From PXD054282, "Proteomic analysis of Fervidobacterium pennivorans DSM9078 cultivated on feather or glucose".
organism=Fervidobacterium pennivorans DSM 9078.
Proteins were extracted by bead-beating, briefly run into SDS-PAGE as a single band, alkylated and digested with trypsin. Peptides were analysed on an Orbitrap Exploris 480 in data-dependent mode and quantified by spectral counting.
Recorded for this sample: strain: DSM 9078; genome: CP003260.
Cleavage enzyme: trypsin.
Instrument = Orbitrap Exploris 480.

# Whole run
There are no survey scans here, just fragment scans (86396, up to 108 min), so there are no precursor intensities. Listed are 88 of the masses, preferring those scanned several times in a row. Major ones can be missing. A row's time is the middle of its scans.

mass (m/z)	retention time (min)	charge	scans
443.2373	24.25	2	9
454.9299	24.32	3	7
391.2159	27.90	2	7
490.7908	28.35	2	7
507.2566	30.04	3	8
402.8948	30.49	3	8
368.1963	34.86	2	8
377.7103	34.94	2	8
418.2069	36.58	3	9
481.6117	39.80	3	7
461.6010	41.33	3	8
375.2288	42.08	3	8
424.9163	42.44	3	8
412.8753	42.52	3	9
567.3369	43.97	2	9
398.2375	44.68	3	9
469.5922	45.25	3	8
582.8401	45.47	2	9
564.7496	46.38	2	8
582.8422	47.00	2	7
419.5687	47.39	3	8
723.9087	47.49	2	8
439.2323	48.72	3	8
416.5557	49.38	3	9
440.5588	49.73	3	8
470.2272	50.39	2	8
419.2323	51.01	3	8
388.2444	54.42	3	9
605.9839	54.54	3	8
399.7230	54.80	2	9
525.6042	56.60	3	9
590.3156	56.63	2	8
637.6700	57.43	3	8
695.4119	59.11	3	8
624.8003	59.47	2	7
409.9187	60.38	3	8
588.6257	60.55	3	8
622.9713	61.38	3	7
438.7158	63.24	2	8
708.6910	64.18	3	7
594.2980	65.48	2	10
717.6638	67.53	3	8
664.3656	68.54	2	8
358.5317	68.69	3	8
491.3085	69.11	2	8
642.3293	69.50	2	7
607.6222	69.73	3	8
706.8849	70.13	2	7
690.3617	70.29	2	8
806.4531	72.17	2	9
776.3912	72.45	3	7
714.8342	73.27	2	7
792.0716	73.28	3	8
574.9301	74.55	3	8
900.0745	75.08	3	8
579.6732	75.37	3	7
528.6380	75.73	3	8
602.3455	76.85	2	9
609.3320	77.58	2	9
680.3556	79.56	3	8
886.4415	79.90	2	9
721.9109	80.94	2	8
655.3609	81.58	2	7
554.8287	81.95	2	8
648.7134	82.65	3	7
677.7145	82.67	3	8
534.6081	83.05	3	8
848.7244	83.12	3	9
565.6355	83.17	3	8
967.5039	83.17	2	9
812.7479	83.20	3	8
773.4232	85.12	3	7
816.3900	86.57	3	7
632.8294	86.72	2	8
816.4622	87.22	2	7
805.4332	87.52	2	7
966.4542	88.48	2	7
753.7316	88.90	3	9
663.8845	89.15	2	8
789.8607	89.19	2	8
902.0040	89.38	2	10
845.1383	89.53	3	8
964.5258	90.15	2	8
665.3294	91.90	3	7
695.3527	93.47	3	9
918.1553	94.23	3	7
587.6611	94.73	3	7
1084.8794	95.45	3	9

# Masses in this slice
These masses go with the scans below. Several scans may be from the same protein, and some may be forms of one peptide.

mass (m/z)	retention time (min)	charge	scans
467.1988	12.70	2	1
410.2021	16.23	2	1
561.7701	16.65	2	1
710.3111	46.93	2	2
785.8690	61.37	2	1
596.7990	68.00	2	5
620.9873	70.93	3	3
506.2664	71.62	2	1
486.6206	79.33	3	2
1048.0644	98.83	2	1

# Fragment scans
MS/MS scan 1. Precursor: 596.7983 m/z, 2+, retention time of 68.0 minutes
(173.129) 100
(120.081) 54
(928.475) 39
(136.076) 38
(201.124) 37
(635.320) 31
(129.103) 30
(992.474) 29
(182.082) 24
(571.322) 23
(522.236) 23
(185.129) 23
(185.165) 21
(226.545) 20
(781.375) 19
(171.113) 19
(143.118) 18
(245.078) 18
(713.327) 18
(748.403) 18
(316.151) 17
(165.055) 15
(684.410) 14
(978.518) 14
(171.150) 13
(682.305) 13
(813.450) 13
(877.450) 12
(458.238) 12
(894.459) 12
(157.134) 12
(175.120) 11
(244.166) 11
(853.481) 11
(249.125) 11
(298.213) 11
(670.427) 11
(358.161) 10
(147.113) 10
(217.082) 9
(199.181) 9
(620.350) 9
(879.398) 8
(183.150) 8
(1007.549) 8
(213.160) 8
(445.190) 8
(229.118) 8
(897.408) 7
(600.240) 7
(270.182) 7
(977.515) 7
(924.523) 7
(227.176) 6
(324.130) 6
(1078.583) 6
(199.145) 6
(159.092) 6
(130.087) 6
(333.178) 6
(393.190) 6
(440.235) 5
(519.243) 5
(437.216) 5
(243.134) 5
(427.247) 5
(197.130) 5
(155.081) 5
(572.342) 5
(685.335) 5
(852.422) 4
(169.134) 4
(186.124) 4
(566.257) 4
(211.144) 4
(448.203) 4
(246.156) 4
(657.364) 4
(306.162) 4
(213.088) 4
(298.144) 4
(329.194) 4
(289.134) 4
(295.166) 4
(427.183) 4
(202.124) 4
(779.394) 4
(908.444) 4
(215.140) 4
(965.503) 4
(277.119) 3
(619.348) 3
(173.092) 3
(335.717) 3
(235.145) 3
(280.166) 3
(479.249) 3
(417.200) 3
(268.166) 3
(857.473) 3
Candidate sequences:
  SLDELIEM(ox)AR, probability 99%
Protein: ABC-type dipeptide transport system, periplasmic component (Ferpe_2007, H9UEW1)
Labelled peaks: y1 at 175.120, y2 at 246.156, y3 at 393.190, y4 at 522.236, y5 at 635.320, y6 at 748.403, y7 at 877.450, y8 at 992.474, b2 at 201.124, b3 at 316.151, b4 at 445.190, y3-CH4SO at 329.194, y4-CH4SO at 458.238, y5-CH4SO at 571.322, y6-CH4SO at 684.410, y7-CH4SO at 813.450, y8-CH4SO at 928.475, b3-H2O at 298.144, b4-H2O at 427.183, a2 at 173.129, a4 at 417.200, int LDE at 358.161
Likely interfering peptide: IALLVYADGEK/2 at m/z 596.33, with y1 at 147.113, b2 at 185.129, b3 at 298.213, y3 at 333.178, y4 at 448.203, y5 at 519.243, y6 at 682.305, y7 at 781.375, y8 at 894.459, y9 at 1007.549, y10 at 1078.583

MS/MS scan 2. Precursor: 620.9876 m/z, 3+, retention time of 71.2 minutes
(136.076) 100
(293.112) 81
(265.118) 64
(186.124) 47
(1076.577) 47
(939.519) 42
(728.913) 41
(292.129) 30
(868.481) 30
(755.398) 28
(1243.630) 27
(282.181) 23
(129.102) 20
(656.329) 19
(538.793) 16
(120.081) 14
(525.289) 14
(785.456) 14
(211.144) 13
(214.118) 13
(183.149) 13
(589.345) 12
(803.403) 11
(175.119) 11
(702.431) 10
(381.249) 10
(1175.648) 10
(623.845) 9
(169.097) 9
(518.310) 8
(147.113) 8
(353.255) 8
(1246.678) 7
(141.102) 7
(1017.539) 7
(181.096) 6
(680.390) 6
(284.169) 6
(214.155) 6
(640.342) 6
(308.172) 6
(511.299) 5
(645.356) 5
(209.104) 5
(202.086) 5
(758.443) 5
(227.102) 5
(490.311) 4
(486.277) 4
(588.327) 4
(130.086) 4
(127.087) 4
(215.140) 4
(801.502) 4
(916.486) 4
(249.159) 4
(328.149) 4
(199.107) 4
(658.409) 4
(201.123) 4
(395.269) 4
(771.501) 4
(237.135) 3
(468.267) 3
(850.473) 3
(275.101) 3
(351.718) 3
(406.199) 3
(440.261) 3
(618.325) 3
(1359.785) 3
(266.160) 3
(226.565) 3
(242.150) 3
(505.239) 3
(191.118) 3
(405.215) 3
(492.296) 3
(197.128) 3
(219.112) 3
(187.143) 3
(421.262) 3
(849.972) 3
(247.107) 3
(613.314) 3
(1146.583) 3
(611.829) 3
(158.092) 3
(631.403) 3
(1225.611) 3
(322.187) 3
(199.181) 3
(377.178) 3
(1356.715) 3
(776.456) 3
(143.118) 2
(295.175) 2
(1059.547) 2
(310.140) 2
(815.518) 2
Candidate sequences: no peptide assigned
Several fragments fit a peptide of similar m/z: YELPLAVHAIVMGGHVR/3 at m/z 621.34, with y1 at 175.119, b2 at 293.112, b3 at 406.199, y4 at 468.267, y5 at 525.289, y6 at 656.329, y7 at 755.398, y8 at 868.481, y9 at 939.519, y10 at 1076.577, y11 at 1175.648, y12 at 1246.678

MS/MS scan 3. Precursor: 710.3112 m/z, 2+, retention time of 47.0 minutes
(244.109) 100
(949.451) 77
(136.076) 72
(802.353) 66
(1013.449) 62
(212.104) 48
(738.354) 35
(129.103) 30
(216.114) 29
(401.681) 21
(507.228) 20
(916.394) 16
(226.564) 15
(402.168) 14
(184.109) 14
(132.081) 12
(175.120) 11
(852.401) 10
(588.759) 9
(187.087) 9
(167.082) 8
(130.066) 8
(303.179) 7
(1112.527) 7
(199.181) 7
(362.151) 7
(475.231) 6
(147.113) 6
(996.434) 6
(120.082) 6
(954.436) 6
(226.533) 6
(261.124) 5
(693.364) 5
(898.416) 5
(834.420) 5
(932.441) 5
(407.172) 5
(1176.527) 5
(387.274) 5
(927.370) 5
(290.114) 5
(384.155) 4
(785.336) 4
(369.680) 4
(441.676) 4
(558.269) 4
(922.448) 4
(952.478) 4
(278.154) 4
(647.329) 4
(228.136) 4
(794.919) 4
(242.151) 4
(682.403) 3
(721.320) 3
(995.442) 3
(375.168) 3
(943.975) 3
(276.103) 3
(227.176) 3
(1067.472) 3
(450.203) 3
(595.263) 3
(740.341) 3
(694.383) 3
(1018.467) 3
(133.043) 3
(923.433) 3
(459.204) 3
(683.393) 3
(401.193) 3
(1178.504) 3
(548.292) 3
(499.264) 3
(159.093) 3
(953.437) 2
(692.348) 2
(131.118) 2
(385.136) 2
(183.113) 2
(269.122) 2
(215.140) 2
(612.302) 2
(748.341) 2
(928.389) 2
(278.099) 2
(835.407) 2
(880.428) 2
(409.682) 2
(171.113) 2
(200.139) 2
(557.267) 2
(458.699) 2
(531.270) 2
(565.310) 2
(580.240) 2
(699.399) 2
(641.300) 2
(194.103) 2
Candidate sequences:
  GWYPNPM(ox)RPGND, probability 95%
Protein: ABC-type dipeptide transport system, periplasmic component (Ferpe_2007, H9UEW1)
Labelled peaks: y4 at 402.168, y5 at 558.269, y7 at 802.353, y7 2+ at 401.681, y8 at 916.394, y8 2+ at 458.699, y9 at 1013.449, y9 2+ at 507.228, y10 at 1176.527, y10 2+ at 588.759, b2 at 244.109, b3 at 407.172, b8 at 1018.467, y4-H2O at 384.155, y4-NH3 at 385.136, y6-CH4SO at 641.300, y7-CH4SO at 738.354, y7-NH3 at 785.336, y7-CH4SO 2+ at 369.680, y8-CH4SO at 852.401, y9-CH4SO at 949.451, y9-H2O at 995.442, y9-NH3 at 996.434, y9-CH4SO 2+ at 475.231, y10-NH3 2+ at 580.240, a2 at 216.114, int PN-CO at 184.109, int PN at 212.104, int YP at 261.124, int YPN at 375.168, Y immonium at 136.076, W immonium at 159.093

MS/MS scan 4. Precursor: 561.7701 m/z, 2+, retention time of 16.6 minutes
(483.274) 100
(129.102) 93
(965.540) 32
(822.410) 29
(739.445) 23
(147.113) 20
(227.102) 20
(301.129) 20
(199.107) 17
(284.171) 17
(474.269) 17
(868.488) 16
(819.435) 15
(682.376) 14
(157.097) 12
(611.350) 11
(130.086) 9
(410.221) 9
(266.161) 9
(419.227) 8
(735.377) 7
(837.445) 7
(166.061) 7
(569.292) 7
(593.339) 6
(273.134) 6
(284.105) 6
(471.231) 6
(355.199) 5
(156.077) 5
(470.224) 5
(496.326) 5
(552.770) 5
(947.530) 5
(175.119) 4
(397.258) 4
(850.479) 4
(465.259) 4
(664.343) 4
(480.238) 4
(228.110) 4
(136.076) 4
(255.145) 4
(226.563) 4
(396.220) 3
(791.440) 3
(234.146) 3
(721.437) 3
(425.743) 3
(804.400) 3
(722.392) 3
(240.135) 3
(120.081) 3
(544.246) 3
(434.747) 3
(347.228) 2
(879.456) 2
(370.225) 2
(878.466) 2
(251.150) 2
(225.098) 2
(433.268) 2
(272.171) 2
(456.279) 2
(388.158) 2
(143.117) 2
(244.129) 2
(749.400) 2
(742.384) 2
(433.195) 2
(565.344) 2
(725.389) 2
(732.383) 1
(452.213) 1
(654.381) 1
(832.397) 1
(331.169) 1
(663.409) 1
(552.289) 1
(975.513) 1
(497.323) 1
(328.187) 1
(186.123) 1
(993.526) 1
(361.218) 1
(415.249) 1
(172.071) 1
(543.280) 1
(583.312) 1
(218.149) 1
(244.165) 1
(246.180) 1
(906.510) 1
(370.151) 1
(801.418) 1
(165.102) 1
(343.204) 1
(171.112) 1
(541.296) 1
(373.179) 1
Candidate sequences:
  YHSAGTYAPR, probability 90%
Protein: ABC-type dipeptide transport system, periplasmic component (Ferpe_2007, H9UEW1)
Labelled peaks: y1 at 175.119, y2 at 272.171, y3 at 343.204, y6 at 664.343, y7 at 735.377, y8 at 822.410, y9 2+ at 480.238, b2 at 301.129, b3 at 388.158, y2-NH3 at 255.145, y8-H2O at 804.400, y9-H2O 2+ at 471.231, b3-H2O at 370.151, a2 at 273.134, precursor-H2O 2+ at 552.770, Y immonium at 136.076

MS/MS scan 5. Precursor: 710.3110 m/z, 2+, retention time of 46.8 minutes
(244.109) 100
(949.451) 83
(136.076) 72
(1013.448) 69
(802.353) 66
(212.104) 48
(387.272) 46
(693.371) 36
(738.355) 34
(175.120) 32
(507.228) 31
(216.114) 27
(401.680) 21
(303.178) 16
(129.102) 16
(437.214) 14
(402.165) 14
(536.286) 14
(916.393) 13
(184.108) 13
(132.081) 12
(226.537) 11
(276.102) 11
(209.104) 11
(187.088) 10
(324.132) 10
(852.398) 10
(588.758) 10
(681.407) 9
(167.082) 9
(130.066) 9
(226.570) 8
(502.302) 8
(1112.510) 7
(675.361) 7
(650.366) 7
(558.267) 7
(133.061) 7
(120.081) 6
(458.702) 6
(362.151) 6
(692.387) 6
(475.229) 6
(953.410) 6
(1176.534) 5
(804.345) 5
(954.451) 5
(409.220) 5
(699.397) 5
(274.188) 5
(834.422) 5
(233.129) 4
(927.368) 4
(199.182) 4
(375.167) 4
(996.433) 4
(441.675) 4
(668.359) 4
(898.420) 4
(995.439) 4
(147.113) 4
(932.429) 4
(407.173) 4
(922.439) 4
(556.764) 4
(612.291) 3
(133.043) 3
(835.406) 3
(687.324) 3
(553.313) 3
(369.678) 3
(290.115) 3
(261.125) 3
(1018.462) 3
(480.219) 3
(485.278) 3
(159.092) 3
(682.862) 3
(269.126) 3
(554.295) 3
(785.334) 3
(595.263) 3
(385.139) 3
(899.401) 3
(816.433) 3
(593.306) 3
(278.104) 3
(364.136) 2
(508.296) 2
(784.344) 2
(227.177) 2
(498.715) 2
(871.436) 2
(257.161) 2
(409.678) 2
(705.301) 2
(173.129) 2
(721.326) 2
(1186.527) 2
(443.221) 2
Same precursor as scan 3 and at about the same time. The peaks in common include scan 3's y5, y7, y7 2+, y8, y8 2+, y9, y9 2+ and y10 2+.
Candidate sequences:
  GWYPNPM(ox)RPGND, probability 99%
Protein: ABC-type dipeptide transport system, periplasmic component (Ferpe_2007, H9UEW1)
Labelled peaks: y4 at 402.165, y5 at 558.267, y6 at 705.301, y7 at 802.353, y7 2+ at 401.680, y8 at 916.393, y8 2+ at 458.702, y9 at 1013.448, y9 2+ at 507.228, y10 2+ at 588.758, b2 at 244.109, b3 at 407.173, b8 at 1018.462, y4-NH3 at 385.139, y7-CH4SO at 738.355, y7-H2O at 784.344, y7-NH3 at 785.334, y8-CH4SO at 852.398, y9-CH4SO at 949.451, y9-H2O at 995.439, y9-CH4SO 2+ at 475.229, y9-NH3 2+ at 498.715, y10-CH4SO at 1112.510, y10-CH4SO 2+ at 556.764, a2 at 216.114, int PN-CO at 184.108, int PN at 212.104, int YP-CO at 233.129, int YP at 261.125, int PGN at 269.126, int YPN at 375.167, int PNPM(ox)R at 612.291, Y immonium at 136.076, W immonium at 159.092

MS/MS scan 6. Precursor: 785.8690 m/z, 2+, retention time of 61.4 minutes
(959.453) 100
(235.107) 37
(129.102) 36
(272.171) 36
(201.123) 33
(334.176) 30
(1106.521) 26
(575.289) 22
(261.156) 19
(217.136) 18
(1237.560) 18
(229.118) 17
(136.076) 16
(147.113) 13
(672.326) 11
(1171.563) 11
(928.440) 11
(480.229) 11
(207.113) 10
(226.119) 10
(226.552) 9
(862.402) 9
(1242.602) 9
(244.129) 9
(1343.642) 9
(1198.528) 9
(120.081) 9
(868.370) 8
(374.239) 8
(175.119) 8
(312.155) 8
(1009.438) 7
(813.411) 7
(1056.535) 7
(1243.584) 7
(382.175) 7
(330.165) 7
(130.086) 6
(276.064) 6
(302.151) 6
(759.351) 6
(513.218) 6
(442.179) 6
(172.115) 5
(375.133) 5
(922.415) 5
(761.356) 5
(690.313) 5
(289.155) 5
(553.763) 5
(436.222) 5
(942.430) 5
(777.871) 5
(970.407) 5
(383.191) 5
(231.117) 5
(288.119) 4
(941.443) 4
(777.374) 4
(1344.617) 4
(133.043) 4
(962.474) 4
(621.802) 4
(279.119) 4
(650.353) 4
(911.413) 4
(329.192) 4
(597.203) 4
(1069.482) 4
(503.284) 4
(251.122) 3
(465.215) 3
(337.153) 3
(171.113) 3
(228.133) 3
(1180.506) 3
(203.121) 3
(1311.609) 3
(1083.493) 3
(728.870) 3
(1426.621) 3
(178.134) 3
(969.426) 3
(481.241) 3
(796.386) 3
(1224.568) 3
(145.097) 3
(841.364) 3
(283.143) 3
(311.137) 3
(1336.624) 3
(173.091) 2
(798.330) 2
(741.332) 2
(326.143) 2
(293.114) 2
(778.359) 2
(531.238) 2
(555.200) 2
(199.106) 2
Candidate sequences:
  YAVMFPTADGSAANR, probability 99%
Protein: Carbohydrate ABC transporter membrane protein 2, CUT1 family (Ferpe_0441, H9UAN8)
Labelled peaks: y1 at 175.119, y6 at 575.289, y7 at 690.313, y8 at 761.356, y9 at 862.402, y10 at 959.453, y10 2+ at 480.229, y11 at 1106.521, y11 2+ at 553.763, y12 at 1237.560, y13 at 1336.624, b2 at 235.107, b3 at 334.176, b4 at 465.215, y10-H2O at 941.443, y10-NH3 at 942.430, a2 at 207.113, int TAD at 288.119, int AVM at 302.151, F immonium at 120.081, Y immonium at 136.076

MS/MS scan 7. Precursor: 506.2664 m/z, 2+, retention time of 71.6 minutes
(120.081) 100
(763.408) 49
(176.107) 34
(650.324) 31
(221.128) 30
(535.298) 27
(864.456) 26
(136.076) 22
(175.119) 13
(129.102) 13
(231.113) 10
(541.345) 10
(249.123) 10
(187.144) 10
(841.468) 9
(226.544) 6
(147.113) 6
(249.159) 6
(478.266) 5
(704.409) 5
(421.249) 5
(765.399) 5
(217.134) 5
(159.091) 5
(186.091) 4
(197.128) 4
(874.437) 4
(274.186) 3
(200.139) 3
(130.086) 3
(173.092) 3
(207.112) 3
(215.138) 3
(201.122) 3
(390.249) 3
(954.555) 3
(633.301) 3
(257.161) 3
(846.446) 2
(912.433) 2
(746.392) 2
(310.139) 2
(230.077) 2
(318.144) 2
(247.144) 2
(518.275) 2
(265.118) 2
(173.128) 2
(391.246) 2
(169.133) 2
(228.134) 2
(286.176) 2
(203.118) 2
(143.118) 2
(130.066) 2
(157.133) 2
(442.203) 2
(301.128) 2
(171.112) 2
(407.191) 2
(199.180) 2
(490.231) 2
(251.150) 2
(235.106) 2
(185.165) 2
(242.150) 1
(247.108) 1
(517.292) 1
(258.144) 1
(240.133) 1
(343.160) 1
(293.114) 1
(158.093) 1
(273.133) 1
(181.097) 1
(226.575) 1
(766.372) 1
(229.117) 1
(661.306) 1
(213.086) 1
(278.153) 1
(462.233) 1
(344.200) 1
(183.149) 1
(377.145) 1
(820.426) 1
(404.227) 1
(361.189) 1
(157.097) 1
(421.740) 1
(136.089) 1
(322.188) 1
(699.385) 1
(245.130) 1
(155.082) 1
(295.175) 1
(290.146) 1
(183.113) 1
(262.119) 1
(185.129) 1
Candidate sequences:
  FTLDNFVR, probability 99%
Protein: Carbohydrate ABC transporter membrane protein 2, CUT1 family (Ferpe_0441, H9UAN8)
Labelled peaks: y1 at 175.119, y2 at 274.186, y4 at 535.298, y5 at 650.324, y6 at 763.408, y7 at 864.456, b2 at 249.123, y1-NH3 at 158.093, y2-NH3 at 257.161, y3-NH3 at 404.227, y4-NH3 at 518.275, y5-NH3 at 633.301, y7-H2O at 846.446, b2-H2O at 231.113, b3-H2O at 344.200, a2 at 221.128, int TL-CO at 187.144, int TL-H2O at 197.128, int LD-CO at 201.122, int TL at 215.138, int LD at 229.117, int DN at 230.077, int FV at 247.144, int NF at 262.119, int LDN at 343.160, int NFV at 361.189, int DNF at 377.145, int LDNF at 490.231, F immonium at 120.081
Likely interfering peptide: IYTALIHYPVLGR/3 at m/z 505.96, with y5 at 541.345, y6 at 704.409, y7 at 841.468, y8 at 954.555

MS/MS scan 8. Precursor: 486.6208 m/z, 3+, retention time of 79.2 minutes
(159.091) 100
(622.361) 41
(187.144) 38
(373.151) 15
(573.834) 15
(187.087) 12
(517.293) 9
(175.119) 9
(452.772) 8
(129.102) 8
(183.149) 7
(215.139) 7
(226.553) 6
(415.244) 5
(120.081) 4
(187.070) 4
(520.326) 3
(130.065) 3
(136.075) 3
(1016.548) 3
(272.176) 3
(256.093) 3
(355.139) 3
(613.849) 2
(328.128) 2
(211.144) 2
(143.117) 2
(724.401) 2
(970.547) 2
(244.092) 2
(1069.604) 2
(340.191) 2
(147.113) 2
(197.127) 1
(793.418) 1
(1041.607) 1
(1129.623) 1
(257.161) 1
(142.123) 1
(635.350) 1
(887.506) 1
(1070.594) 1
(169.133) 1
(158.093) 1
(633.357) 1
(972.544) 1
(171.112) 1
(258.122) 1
Candidate sequences:
  TLPLELRDFVVR, probability 99%
Protein: Carbohydrate ABC transporter membrane protein 2, CUT1 family (Ferpe_0441, H9UAN8)
Labelled peaks: y1 at 175.119, y4 at 520.326, y5 at 635.350, y7 2+ at 452.772, y8 2+ at 517.293, y9 2+ at 573.834, y10 2+ at 622.361, y10 3+ at 415.244, b2 at 215.139, y1-NH3 at 158.093, y2-NH3 at 257.161, y7-NH3 at 887.506, y8-NH3 at 1016.548, y10-NH3 2+ at 613.849, b2-H2O at 197.127, a2 at 187.144, int LP-CO at 183.149, int LP at 211.144, int PLELRD at 724.401, F immonium at 120.081

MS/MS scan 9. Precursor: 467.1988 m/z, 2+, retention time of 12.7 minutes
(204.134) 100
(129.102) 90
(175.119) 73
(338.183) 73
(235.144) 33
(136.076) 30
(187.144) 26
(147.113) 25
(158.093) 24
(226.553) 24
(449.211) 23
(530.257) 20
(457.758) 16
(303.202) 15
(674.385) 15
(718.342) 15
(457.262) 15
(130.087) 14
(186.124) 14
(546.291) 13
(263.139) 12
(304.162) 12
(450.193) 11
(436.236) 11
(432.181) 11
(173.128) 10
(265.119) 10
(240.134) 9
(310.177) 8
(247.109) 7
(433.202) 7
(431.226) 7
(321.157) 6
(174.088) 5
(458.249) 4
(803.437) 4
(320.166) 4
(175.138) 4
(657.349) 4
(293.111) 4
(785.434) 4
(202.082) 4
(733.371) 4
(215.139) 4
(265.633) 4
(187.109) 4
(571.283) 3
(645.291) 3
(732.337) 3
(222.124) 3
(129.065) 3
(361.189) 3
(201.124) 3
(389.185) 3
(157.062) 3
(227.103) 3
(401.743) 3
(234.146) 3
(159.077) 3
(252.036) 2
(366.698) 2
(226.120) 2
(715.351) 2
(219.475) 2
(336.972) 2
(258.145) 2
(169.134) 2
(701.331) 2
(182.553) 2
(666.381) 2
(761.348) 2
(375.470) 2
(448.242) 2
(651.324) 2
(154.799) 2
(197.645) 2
Candidate sequences:
  NSSDPEER, probability 80%
Protein: ABC-type dipeptide transport system, periplasmic component (Ferpe_2007, H9UEW1), if the peptide is right
Labelled peaks: y1 at 175.119, y2 at 304.162, y3 at 433.202, y4 at 530.257, y4 2+ at 265.633, y5 at 645.291, b2 at 202.082, y1-NH3 at 158.093, a2 at 174.088

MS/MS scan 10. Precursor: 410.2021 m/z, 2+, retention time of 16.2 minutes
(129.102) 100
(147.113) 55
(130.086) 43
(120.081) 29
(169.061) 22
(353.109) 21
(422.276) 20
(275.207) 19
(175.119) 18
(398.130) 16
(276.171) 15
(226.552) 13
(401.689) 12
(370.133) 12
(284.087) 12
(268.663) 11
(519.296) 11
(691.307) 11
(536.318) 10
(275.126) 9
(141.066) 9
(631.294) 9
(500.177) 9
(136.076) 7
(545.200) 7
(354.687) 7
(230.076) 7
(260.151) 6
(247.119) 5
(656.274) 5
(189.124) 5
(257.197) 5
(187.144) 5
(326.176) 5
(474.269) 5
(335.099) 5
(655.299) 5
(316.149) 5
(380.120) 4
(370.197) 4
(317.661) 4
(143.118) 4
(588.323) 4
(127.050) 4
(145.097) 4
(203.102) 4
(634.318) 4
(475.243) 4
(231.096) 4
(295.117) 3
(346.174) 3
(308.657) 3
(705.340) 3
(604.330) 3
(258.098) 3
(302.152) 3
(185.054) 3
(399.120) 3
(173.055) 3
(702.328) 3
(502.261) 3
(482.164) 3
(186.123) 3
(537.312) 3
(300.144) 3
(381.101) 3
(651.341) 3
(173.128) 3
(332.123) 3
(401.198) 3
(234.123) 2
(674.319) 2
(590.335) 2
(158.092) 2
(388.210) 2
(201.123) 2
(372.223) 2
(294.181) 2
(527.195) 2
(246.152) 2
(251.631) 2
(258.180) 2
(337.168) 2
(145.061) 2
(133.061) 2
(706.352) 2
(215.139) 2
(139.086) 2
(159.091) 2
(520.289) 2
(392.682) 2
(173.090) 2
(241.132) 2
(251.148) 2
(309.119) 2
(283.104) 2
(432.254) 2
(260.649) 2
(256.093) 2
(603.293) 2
Candidate sequences:
  (pyro)-QGDNFKK, probability 99%
Protein: ABC-type dipeptide transport system, periplasmic component (Ferpe_2007, H9UEW1)
Labelled peaks: y1 at 147.113, y2 at 275.207, y3 at 422.276, y4 at 536.318, y4 2+ at 268.663, y5 at 651.341, y5 2+ at 326.176, y6 2+ at 354.687, b2 at 169.061, b3 at 284.087, b4 at 398.130, b5 at 545.200, y1-H2O at 129.102, y1-NH3 at 130.086, y2-H2O at 257.197, y2-NH3 at 258.180, y4-NH3 at 519.296, y4-NH3 2+ at 260.151, y5-NH3 at 634.318, y5-NH3 2+ at 317.661, y6-NH3 2+ at 346.174, b4-H2O at 380.120, b4-NH3 at 381.101, a2 at 141.066, a3 at 256.093, a4 at 370.133, precursor-H2O 2+ at 401.198, precursor-NH3 2+ at 401.689, int GD-CO at 145.061, int GD at 173.055, int DN at 230.076, int FK at 276.171, F immonium at 120.081

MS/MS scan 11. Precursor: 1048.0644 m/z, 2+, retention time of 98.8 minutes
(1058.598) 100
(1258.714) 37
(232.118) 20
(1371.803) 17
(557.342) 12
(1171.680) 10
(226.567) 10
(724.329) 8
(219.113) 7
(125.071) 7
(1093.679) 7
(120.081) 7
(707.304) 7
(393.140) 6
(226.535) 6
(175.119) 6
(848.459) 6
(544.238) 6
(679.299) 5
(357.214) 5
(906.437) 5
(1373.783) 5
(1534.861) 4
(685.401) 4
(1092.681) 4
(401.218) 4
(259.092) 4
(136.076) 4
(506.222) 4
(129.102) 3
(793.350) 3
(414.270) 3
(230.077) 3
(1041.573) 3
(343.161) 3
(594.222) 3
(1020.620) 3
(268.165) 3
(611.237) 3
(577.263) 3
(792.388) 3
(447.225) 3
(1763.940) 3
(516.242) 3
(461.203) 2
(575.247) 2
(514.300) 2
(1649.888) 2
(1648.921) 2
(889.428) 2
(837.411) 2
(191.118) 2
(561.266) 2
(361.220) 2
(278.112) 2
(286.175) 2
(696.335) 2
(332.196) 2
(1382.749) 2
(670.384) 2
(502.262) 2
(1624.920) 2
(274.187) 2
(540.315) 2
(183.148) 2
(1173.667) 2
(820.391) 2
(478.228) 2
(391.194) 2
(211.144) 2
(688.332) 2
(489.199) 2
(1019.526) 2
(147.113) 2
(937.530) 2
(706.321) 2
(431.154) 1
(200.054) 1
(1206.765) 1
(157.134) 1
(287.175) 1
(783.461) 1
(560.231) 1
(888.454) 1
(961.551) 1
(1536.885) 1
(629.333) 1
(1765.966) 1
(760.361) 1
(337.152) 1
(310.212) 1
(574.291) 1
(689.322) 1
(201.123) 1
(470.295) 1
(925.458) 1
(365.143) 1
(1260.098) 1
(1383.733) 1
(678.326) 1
Candidate sequences:
  FAIDNYISIPIYQPVSVR, probability 99%
Protein: ABC-type dipeptide transport system, periplasmic component (Ferpe_2007, H9UEW1)
Labelled peaks: y1 at 175.119, y2 at 274.187, y3 at 361.220, y5 at 557.342, y6 at 685.401, y7 at 848.459, y8 at 961.551, y9 at 1058.598, y10 at 1171.680, y11 at 1258.714, y12 at 1371.803, y13 at 1534.861, y14 at 1648.921, y15 at 1763.940, b2 at 219.113, b3 at 332.196, b4 at 447.225, b5 at 561.266, b6 at 724.329, b7 at 837.411, y5-NH3 at 540.315, y9-NH3 at 1041.573, b5-NH3 at 544.238, b6-H2O at 706.321, b6-NH3 at 707.304, b7-NH3 at 820.391, b8-H2O at 906.437, b9-H2O at 1019.526, a2 at 191.118, a6 at 696.335, int IP-CO at 183.148, int IS at 201.123, int IP at 211.144, int DN at 230.077, int NY at 278.112, int IDN at 343.161, int NYI at 391.194, int DNY at 393.140, int NYIS at 478.228, int PIYQ at 502.262, int IDNY at 506.222, F immonium at 120.081, Y immonium at 136.076
Likely interfering peptide: ATIAIATNMIPIVIGAQPGLK/2 at m/z 1046.61, with y1 at 147.113, b3 at 286.175, b4 at 357.214, y4 at 414.270, b5 at 470.295, y7 at 670.384, y11 at 1092.681

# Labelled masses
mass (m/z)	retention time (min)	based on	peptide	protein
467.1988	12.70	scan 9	NSSDPEER (uncertain)	ABC-type dipeptide transport system, periplasmic component (H9UEW1), if the peptide is right
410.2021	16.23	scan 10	(pyro)-QGDNFKK	ABC-type dipeptide transport system, periplasmic component (H9UEW1)
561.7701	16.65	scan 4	YHSAGTYAPR	ABC-type dipeptide transport system, periplasmic component (H9UEW1)
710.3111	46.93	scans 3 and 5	GWYPNPM(ox)RPGND	ABC-type dipeptide transport system, periplasmic component (H9UEW1)
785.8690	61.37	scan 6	YAVMFPTADGSAANR	Carbohydrate ABC transporter membrane protein 2, CUT1 family (H9UAN8)
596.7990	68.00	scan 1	SLDELIEM(ox)AR	ABC-type dipeptide transport system, periplasmic component (H9UEW1)
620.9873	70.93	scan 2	not assigned	-
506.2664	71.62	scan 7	FTLDNFVR	Carbohydrate ABC transporter membrane protein 2, CUT1 family (H9UAN8)
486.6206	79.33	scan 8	TLPLELRDFVVR	Carbohydrate ABC transporter membrane protein 2, CUT1 family (H9UAN8)
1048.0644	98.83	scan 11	FAIDNYISIPIYQPVSVR	ABC-type dipeptide transport system, periplasmic component (H9UEW1)

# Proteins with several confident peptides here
- Scans 1, 3, 4, 5, 10 and 11: 5 peptides of ABC-type dipeptide transport system, periplasmic component (Ferpe_2007, H9UEW1). These scans cover residues 515-531, 544-553, 571-588 and 596-607 of its 615 residues. Scan 9 may belong here too.
- Scans 6, 7 and 8: 3 peptides of Carbohydrate ABC transporter membrane protein 2, CUT1 family (Ferpe_0441, H9UAN8). These scans cover residues 69-76 and 243-269 of its 309 residues.